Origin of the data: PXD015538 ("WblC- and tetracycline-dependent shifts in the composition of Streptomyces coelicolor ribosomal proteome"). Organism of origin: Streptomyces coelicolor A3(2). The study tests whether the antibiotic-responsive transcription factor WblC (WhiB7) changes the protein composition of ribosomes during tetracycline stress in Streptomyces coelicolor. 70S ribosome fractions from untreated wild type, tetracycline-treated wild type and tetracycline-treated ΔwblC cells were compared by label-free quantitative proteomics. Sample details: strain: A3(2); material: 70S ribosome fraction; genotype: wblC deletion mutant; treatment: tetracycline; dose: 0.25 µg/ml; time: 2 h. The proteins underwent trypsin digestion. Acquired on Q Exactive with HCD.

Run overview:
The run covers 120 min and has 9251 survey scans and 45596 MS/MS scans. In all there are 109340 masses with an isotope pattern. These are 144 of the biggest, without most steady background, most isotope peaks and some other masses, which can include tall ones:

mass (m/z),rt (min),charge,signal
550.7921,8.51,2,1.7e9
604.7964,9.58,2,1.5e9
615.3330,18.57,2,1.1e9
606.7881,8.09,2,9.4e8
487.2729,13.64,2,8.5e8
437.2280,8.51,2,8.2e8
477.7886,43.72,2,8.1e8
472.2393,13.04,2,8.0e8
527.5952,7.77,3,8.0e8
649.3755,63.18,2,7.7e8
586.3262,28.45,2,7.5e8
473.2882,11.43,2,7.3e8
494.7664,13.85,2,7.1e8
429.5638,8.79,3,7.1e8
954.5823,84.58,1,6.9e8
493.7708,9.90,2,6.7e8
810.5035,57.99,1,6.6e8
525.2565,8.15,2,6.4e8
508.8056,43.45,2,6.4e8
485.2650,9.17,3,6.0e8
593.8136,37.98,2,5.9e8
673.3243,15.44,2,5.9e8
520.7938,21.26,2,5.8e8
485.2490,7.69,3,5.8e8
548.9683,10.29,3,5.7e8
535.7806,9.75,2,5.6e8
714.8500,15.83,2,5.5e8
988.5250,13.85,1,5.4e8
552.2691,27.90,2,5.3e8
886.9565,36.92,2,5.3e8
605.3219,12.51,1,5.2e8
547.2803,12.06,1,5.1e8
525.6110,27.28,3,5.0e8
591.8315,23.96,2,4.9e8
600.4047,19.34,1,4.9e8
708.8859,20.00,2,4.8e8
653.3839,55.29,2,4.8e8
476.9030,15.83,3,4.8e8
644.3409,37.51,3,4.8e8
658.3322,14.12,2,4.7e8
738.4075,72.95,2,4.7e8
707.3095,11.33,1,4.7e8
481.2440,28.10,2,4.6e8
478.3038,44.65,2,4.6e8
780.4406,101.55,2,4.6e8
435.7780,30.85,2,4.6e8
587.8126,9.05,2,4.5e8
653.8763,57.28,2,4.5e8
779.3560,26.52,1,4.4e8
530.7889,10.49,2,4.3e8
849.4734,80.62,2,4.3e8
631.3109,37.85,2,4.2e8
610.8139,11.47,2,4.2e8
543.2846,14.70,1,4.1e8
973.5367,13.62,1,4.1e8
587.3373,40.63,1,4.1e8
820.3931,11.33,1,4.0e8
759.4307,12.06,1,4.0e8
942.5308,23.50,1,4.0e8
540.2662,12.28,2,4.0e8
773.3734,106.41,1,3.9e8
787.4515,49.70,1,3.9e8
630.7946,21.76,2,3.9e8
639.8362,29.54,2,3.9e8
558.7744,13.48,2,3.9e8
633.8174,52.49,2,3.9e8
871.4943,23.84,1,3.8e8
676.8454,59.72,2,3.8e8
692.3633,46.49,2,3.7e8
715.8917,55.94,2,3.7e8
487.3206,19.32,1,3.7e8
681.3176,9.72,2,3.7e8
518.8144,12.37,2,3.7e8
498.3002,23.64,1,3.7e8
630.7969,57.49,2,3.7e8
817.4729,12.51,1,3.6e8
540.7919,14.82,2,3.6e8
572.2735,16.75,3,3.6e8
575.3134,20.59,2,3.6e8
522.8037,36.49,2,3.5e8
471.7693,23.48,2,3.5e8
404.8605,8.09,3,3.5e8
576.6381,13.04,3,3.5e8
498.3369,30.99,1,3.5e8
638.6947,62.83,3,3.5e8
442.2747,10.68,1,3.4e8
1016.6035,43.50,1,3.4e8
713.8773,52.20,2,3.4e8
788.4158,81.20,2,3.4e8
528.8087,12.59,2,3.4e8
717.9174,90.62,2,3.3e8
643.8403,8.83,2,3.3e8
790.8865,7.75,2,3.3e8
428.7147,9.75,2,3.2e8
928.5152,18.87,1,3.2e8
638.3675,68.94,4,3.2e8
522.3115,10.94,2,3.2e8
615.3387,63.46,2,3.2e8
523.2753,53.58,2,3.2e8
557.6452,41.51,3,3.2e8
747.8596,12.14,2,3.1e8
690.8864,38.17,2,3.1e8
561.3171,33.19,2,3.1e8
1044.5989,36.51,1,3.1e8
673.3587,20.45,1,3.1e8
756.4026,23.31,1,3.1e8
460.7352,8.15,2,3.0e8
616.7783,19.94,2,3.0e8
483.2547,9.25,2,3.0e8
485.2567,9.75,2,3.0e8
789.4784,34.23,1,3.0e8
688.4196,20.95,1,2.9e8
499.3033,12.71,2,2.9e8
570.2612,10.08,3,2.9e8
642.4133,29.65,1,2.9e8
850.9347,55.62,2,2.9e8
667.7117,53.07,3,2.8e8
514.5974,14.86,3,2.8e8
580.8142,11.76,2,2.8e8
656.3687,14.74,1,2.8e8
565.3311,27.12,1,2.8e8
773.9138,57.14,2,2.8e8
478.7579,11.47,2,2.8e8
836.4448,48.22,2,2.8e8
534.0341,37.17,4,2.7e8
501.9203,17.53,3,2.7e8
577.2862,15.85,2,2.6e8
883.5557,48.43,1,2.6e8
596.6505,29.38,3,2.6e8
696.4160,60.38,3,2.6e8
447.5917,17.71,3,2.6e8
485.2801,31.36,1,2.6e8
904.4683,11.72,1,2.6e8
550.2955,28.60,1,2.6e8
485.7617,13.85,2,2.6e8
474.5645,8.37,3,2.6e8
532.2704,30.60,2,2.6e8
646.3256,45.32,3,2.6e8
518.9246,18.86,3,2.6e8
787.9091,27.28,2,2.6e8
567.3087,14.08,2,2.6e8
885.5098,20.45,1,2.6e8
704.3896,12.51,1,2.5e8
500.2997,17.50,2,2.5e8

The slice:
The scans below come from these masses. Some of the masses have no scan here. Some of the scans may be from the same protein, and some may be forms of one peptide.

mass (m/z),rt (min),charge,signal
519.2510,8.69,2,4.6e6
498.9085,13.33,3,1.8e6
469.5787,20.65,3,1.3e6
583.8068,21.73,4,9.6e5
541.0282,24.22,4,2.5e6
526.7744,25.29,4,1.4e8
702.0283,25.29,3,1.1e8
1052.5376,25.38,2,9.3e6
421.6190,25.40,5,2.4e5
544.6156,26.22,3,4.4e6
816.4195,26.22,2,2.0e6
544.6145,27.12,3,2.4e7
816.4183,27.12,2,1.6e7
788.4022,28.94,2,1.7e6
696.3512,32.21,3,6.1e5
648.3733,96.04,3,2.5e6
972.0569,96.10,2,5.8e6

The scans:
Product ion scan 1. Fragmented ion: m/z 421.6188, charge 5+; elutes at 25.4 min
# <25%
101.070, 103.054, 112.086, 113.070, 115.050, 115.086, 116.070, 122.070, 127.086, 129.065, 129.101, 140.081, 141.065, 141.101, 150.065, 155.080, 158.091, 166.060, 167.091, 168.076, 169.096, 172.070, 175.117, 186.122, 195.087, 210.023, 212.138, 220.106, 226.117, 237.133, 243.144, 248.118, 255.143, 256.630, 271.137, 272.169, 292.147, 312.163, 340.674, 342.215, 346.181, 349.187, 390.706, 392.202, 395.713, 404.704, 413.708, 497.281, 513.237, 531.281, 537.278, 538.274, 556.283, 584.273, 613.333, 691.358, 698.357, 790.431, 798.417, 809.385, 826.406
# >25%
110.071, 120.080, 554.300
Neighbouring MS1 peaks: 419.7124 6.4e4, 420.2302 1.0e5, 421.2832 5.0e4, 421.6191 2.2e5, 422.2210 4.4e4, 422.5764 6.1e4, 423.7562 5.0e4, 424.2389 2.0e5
Proposed sequence: QGSTRAPQFAGGGVVHGPQPR, fairly confident
Ion assignments: 120.080 immonium F, 110.071 immonium H, 554.300 y5, 691.358 y6, 255.143 y2-NH3, 513.237 b5-NH3, 404.704 b8-H2O^2, 584.273 b6-NH3, 346.181 y6^2, 226.117 int(PQ), 272.169 y2, 497.281 y4, 175.117 y1, 101.070 a1, 195.087 int(HG), 790.431 y7, 237.133 int(VH), 698.357 b7, 271.137 int(GGGV), 172.070 int(GGG), 809.385 b8-NH3, 292.147 b6-H2O^2, 340.674 b7-H2O^2, 112.086 immonium R-NH3, 256.630 b5-H2O^2, 826.406 b8, 158.091 a2, 169.096 int(AP), 167.091 int(HG-CO), 168.076 b2-H2O, 127.086 int(GP-CO), 129.065 int(AG), 413.708 b8^2, 141.101 int(AP-CO), 155.080 int(GP), 395.713 y7^2, 115.050 int(GG), 537.278 y5-NH3, 798.417 a8

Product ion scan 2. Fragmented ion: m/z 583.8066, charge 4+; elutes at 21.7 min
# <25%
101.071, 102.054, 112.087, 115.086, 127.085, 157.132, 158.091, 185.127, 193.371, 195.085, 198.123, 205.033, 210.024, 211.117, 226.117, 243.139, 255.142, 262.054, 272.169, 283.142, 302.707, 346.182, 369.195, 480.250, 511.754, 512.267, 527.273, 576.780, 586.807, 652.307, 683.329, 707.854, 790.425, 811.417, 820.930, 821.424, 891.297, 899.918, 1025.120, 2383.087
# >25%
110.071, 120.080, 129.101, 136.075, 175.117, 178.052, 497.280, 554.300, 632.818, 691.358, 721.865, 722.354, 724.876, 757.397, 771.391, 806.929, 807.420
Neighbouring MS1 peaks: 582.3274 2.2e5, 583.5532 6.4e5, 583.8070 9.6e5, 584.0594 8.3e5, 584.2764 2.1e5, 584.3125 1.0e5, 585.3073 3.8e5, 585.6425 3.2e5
Proposed sequence: ARQGSTRAPQFAGGGVVHGPQPR selected as M+1, fairly confident
Ion assignments: 110.071 immonium H, 554.300 y5, 757.397 b7, 721.865 b15^2, 120.080 immonium F, 691.358 y6, 771.391 b16^2, 175.117 y1, 497.280 y4, 821.424 b17^2 M+1, 346.182 y6^2, 255.142 y2-NH3, 820.930 b17^2, 195.085 int(HG), 272.169 y2, 101.071 immonium Q, 112.087 immonium R-NH3, 211.117 b2-NH3, 226.117 int(PQ), 790.425 y7, 158.091 y1-NH3, 811.417 b8-NH3, 527.273 b10^2, 480.250 y4-NH3, 198.123 int(PQ-CO)

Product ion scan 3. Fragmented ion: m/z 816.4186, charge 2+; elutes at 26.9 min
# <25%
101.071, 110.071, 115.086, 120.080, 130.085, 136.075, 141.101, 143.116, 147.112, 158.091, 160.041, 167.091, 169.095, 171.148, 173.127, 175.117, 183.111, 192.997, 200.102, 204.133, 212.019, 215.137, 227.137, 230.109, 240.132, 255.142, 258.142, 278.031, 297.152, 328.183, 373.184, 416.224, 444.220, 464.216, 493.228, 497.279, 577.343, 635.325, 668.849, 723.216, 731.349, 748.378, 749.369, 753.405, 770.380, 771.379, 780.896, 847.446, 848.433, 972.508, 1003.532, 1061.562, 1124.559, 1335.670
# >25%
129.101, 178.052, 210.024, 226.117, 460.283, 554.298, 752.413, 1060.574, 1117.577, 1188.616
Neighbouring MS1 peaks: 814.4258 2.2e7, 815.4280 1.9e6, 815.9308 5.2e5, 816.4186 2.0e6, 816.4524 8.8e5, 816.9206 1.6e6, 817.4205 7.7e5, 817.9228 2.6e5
Relative to scan 1, this peptide measures about 472.23 Da lighter. The peaks in common include that scan's y1, y4 and y5.
Proposed sequence: APQFAGGGVVH[Carbamidomethyl]GPQPR, fairly confident
Ion assignments: 1117.577 y11, 554.298 y5, 1188.616 y12, 101.071 immonium Q, 175.117 y1, 748.378 y6, 1335.670 y13, 110.071 immonium H, 847.446 y7, 141.101 a2, 444.220 b4, 497.279 y4, 1003.532 y9, 373.184 int(PQF), 780.896 y15^2, 120.080 immonium F, 731.349 y6-NH3, 169.095 b2, 297.152 b3, 158.091 y1-NH3, 416.224 a4, 255.142 y2-NH3

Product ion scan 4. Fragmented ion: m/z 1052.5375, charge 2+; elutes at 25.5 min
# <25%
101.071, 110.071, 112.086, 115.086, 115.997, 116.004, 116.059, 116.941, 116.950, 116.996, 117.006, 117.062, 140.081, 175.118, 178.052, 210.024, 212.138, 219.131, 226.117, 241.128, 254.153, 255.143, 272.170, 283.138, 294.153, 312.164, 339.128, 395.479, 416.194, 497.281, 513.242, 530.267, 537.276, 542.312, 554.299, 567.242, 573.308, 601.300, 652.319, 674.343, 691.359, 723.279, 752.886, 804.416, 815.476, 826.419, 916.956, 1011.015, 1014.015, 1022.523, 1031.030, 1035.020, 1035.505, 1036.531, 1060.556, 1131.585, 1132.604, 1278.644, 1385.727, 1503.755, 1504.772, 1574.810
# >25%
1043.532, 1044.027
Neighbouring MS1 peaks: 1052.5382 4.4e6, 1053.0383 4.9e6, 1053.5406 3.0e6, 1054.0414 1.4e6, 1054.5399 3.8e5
Same neutral mass as scan 1, at another charge and at about the same time. Shared peaks include that scan's b8, y1, y2, y4, y5 and y6.
Proposed sequence: QGSTRAPQFAGGGVVHGPQPR, confident
Ion assignments: 1044.027 p-NH3^2, 1043.532 p-H2O^2, 1504.772 y15 M+1, 554.299 y5, 255.143 y2-NH3, 1503.755 y15, 530.267 b5, 110.071 immonium H, 1060.556 y11, 691.359 y6, 272.170 y2, 226.117 int(PQ), 1131.585 y12, 513.242 b5-NH3, 601.300 b6, 1574.810 y16, 537.276 y5-NH3, 497.281 y4, 573.308 a6, 1278.644 y13, 112.086 immonium R-NH3, 826.419 b8, 175.118 y1, 283.138 int(GPQ), 916.956 b19^2, 101.071 a1, 294.153 int(VHG)

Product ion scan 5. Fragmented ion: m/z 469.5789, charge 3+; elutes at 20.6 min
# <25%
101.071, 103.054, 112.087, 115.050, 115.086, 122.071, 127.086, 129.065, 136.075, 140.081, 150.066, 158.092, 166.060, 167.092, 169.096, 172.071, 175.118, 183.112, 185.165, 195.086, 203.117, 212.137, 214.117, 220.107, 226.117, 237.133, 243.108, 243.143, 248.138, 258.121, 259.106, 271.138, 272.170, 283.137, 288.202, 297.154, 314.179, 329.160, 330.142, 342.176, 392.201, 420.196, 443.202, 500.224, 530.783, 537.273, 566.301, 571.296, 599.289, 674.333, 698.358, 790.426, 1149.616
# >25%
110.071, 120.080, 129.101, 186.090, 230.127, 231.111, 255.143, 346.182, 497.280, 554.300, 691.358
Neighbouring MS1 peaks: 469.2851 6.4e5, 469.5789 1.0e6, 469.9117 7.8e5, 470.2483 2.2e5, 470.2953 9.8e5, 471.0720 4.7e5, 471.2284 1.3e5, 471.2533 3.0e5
Relative to scan 3, the neutral mass is about 225.11 Da lighter. Recurring here: that scan's y1, y4 and y5.
Proposed sequence: QFAGGGVVHGPQPR, confident
Ion assignments: 110.071 immonium H, 554.300 y5, 120.080 immonium F, 691.358 y6, 346.182 y6^2, 255.143 y2-NH3, 497.280 y4, 500.224 b6-H2O, 175.118 y1, 790.426 y7, 272.170 y2, 599.289 b7-H2O, 101.071 a1, 195.086 int(HG), 258.121 b2-H2O, 271.138 int(GGGV), 226.117 int(PQ), 237.133 int(VH), 112.087 immonium R-NH3, 698.358 b8-H2O, 158.092 y1-NH3, 530.783 y11^2, 129.065 int(AG), 243.108 int(AGGG), 248.138 a2, 172.071 int(GGG), 537.273 y5-NH3, 259.106 b2-NH3, 443.202 b5-H2O, 214.117 int(GGV), 566.301 y12^2, 674.333 y6-NH3, 283.137 int(GPQ), 167.092 int(HG-CO), 329.160 b3-H2O, 115.050 int(GG), 330.142 b3-NH3, 420.196 int(HGPQ)

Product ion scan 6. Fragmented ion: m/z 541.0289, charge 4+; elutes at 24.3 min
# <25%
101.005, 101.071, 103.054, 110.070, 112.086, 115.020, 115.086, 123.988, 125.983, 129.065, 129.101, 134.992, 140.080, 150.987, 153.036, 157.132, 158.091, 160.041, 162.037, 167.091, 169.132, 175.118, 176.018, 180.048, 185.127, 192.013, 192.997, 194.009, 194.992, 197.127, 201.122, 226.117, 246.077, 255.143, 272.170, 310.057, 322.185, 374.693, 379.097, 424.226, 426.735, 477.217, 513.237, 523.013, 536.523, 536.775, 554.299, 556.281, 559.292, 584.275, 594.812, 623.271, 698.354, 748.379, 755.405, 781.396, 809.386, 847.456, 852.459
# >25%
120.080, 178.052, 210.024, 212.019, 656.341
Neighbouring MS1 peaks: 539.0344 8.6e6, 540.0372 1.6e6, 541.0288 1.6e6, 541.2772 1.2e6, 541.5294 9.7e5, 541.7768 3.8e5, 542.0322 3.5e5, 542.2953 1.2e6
Proposed sequence: QGSTRAPQFAGGGVVH[Carbamidomethyl]GPQPR, tentative
Ion assignments: 120.080 immonium F, 513.237 b5-NH3, 594.812 y12^2, 175.118 y1, 559.292 y11^2, 584.275 b6-NH3, 255.143 y2-NH3, 424.226 y7^2, 374.693 y6^2, 847.456 y7, 554.299 y5, 272.170 y2, 536.523 p-H2O^4, 748.379 y6, 809.386 b8-NH3, 536.775 p-NH3^4, 101.071 a1, 112.086 immonium R-NH3, 158.091 a2, 477.217 int(H[Carbamidomethyl]GPQ), 110.070 immonium H, 698.354 b7

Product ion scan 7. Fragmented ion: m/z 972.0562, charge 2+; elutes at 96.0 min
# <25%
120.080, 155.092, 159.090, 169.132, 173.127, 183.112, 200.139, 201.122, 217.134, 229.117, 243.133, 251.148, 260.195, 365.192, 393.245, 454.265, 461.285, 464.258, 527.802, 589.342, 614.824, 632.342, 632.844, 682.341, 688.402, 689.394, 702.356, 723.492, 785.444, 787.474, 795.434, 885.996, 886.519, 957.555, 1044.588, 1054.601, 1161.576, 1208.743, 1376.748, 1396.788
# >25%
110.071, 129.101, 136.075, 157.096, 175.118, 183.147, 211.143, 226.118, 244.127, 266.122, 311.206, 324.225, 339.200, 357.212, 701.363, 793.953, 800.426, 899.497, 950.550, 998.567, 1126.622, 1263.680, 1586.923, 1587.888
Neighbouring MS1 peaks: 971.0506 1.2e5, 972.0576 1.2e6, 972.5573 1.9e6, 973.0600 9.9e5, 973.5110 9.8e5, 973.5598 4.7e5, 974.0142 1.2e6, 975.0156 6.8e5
Proposed sequence: [Carbamyl]-ISIPLIHQVVVAQNAAAR, fairly confident
Ion assignments: 1263.680 y12, 998.567 y10, 793.953 y15^2, 1126.622 y11, 129.101 a1, 211.143 int(IP), 899.497 y9, 339.200 b3-H2O, 110.071 immonium H, 244.127 b2, 701.363 y7, 226.118 b2-H2O, 157.096 b1, 800.426 y8, 183.147 int(IP-CO), 357.212 b3, 324.225 int(IPL), 266.122 int(HQ), 175.118 y1, 632.844 y12^2 M+1, 201.122 int(SI), 632.342 y12^2, 785.444 y15-NH3^2, 589.342 int(PLIHQ), 461.285 int(PLIH), 183.112 int(SI-H2O), 173.127 int(SI-CO), 365.192 int(HQV), 251.148 int(IH), 464.258 int(HQVV), 454.265 b4

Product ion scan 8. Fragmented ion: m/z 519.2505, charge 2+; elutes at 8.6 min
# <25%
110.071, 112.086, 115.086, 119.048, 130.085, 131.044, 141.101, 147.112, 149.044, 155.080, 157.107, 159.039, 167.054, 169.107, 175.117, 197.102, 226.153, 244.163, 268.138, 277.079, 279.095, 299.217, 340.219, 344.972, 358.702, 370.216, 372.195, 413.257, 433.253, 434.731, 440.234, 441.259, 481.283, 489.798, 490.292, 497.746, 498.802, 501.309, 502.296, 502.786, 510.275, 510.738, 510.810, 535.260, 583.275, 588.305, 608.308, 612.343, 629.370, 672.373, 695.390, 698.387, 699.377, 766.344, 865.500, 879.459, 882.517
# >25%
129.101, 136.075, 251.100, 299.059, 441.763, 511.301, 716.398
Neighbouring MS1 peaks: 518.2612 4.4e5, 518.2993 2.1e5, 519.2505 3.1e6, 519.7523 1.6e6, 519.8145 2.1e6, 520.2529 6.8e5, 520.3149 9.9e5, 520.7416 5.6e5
Proposed sequence: [Carbamyl]-DYSQRTPK, fairly confident
Ion assignments: 136.075 immonium Y, 716.398 y6, 129.101 y1-H2O, 244.163 y2, 440.234 y7^2, 629.370 y5, 147.112 y1, 112.086 immonium R-NH3, 131.044 a1, 130.085 y1-NH3, 699.377 y6-NH3, 698.387 y6-H2O, 358.702 y6^2, 226.153 y2-H2O, 612.343 y5-NH3, 159.039 b1, 372.195 int(SQR), 879.459 y7, 501.309 y4, 510.738 p-NH3^2, 535.260 int(YSQR)

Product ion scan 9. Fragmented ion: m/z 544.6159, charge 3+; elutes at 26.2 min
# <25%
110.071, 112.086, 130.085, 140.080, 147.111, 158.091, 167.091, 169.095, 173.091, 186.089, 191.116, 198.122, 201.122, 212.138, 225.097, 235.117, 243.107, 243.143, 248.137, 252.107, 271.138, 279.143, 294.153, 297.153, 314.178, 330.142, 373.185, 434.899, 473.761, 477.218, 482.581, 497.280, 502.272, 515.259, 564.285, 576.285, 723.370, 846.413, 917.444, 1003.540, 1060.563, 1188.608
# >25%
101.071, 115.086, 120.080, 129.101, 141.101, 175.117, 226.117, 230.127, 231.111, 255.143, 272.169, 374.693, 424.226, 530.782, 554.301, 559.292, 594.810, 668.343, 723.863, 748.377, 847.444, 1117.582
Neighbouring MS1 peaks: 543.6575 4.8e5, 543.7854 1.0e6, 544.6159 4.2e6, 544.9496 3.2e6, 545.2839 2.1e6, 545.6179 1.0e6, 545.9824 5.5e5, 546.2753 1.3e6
The same neutral mass as scan 3, at another charge. Shared peaks include scan 3's y1, y4, y5, y6, y7, y9, y11 and y12.
Proposed sequence: APQFAGGGVVH[Carbamidomethyl]GPQPR, fairly confident
Ion assignments: 120.080 immonium F, 559.292 y11^2, 594.810 y12^2, 226.117 int(PQ), 668.343 y13^2, 847.444 y7, 101.071 immonium Q, 723.863 y14-NH3^2, 748.377 y6, 141.101 a2, 424.226 y7^2, 530.782 y10^2, 554.301 y5, 175.117 y1, 255.143 y2-NH3, 374.693 y6^2, 1117.582 y11, 272.169 y2, 169.095 b2, 110.071 immonium H, 497.280 y4, 198.122 int(PQ-CO), 1188.608 y12, 502.272 y9^2, 243.107 int(AGGG), 473.761 y8^2, 477.218 int(H[Carbamidomethyl]GPQ), 1060.563 y10, 1003.540 y9, 294.153 int(VH[Carbamidomethyl]), 158.091 y1-NH3, 271.138 int(GGGV), 297.153 b3, 515.259 b5, 279.143 b3-H2O, 252.107 int(H[Carbamidomethyl]G), 373.185 int(PQF), 112.086 immonium R-NH3

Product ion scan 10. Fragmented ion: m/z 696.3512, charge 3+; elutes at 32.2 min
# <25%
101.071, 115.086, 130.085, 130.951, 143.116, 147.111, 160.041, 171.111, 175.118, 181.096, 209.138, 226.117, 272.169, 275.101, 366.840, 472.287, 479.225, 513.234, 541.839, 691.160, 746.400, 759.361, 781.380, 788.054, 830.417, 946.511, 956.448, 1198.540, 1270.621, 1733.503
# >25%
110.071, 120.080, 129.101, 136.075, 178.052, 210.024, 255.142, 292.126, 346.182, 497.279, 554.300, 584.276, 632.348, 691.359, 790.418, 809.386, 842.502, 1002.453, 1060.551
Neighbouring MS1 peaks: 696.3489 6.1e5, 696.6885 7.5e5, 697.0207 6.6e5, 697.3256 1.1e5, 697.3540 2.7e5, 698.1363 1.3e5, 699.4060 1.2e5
Compared with scan 1, the neutral mass is about 17.03 Da lighter. Shared peaks include that scan's y1, y2, y4, y5, y6, y6^2 and y7. Moved by the same mass: scan 1's b8 to 809.386.
Proposed sequence: [Gln->pyro-Glu]-QGSTRAPQFAGGGVVHGPQPR, confident
Ion assignments: 554.300 y5, 120.080 immonium F, 110.071 immonium H, 691.359 y6, 809.386 b8, 584.276 b6, 346.182 y6^2, 790.418 y7, 497.279 y4, 255.142 y2-NH3, 1060.551 y11, 513.234 b5, 226.117 int(PQ), 175.118 y1, 956.448 b9, 1198.540 b13, 272.169 y2, 101.071 immonium Q, 946.511 y9

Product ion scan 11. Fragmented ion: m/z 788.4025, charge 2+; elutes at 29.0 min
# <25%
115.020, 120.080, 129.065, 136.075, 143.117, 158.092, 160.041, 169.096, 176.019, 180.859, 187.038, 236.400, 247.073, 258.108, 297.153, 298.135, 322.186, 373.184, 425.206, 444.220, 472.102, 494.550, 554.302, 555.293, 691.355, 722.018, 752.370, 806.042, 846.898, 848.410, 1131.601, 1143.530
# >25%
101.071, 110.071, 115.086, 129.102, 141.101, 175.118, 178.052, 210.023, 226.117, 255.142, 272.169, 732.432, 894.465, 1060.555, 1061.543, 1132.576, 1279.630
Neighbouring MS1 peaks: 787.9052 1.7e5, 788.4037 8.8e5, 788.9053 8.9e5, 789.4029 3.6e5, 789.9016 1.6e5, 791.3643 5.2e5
Proposed sequence: unassigned

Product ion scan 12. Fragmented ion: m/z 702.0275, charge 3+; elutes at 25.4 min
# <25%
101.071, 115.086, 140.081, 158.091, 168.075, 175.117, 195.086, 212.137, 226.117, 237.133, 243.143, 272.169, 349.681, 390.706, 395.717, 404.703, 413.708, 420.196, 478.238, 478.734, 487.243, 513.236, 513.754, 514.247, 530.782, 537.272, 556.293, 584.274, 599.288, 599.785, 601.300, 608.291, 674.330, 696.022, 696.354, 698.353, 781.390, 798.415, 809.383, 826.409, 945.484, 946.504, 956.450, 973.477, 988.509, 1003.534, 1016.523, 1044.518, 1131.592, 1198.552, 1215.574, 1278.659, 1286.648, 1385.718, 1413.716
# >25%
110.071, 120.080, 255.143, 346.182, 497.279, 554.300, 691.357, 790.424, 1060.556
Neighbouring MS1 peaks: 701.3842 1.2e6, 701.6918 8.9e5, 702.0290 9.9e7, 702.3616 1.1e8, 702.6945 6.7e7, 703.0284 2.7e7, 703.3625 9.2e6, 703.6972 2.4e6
The same neutral mass as scan 4, in a different charge state and at about the same time. Shared peaks include that scan's y1, y2, y4, y5, y6, y11, y12 and y13.
Proposed sequence: QGSTRAPQFAGGGVVHGPQPR, confident
Ion assignments: 554.300 y5, 691.357 y6, 110.071 immonium H, 120.080 immonium F, 1060.556 y11, 346.182 y6^2, 790.424 y7, 497.279 y4, 255.143 y2-NH3, 809.383 b8-NH3, 696.354 p-NH3^3, 226.117 int(PQ), 584.274 b6-NH3, 404.703 b8-H2O^2, 826.409 b8, 272.169 y2, 1131.592 y12, 513.236 b5-NH3, 101.071 a1, 195.086 int(HG), 478.734 b9-NH3^2, 698.353 b7, 1003.534 y10, 514.247 b10-NH3^2, 237.133 int(VH), 696.022 p-H2O^3, 608.291 b13^2, 478.238 b9-H2O^2, 537.272 y5-NH3, 599.785 b13-H2O^2 M+1, 599.288 b13-H2O^2, 175.117 y1, 1215.574 b13, 413.708 b8^2, 395.717 y7^2, 956.450 b9-NH3, 973.477 b9, 349.681 b7^2, 158.091 a2, 420.196 int(HGPQ), 988.509 y20^2, 945.484 a9, 530.782 y11^2, 1413.716 b15, 1385.718 a15, 1278.659 y13, 487.243 b9^2, 674.330 y6-NH3, 798.415 a8, 1044.518 b10, 601.300 b6, 168.075 b2-H2O, 513.754 b10-H2O^2, 1016.523 a10, 1198.552 b13-NH3

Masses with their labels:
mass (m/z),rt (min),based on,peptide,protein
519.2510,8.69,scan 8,[Carbamyl]-DYSQRTPK,rplD
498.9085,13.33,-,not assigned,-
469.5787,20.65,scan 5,QFAGGGVVHGPQPR,rplD
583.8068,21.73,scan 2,ARQGSTRAPQFAGGGVVHGPQPR selected as M+1,rplD
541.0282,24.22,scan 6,QGSTRAPQFAGGGVVH[Carbamidomethyl]GPQPR (only a guess),"rplD, if the peptide is right"
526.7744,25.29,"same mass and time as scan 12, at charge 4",QGSTRAPQFAGGGVVHGPQPR,rplD
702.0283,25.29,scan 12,QGSTRAPQFAGGGVVHGPQPR,rplD
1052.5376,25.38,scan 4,QGSTRAPQFAGGGVVHGPQPR,rplD
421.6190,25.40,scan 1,QGSTRAPQFAGGGVVHGPQPR,rplD
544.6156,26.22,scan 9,APQFAGGGVVH[Carbamidomethyl]GPQPR,rplD
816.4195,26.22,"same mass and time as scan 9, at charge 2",APQFAGGGVVH[Carbamidomethyl]GPQPR,rplD
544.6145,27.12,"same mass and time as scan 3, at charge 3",APQFAGGGVVH[Carbamidomethyl]GPQPR,rplD
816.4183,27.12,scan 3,APQFAGGGVVH[Carbamidomethyl]GPQPR,rplD
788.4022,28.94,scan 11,not assigned,-
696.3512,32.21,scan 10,[Gln->pyro-Glu]-QGSTRAPQFAGGGVVHGPQPR,rplD
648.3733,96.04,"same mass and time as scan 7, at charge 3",[Carbamyl]-ISIPLIHQVVVAQNAAAR,rplD
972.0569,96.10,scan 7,[Carbamyl]-ISIPLIHQVVVAQNAAAR,rplD

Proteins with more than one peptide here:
- Scans 1, 2, 3, 4, 5, 7, 8, 9, 10 and 12: 6 peptides of Large ribosomal subunit protein uL4 (rplD, Q9L0D9). These scans cover residues 29-46 and 74-104 of its 219 residues. Scan 6 may belong here too.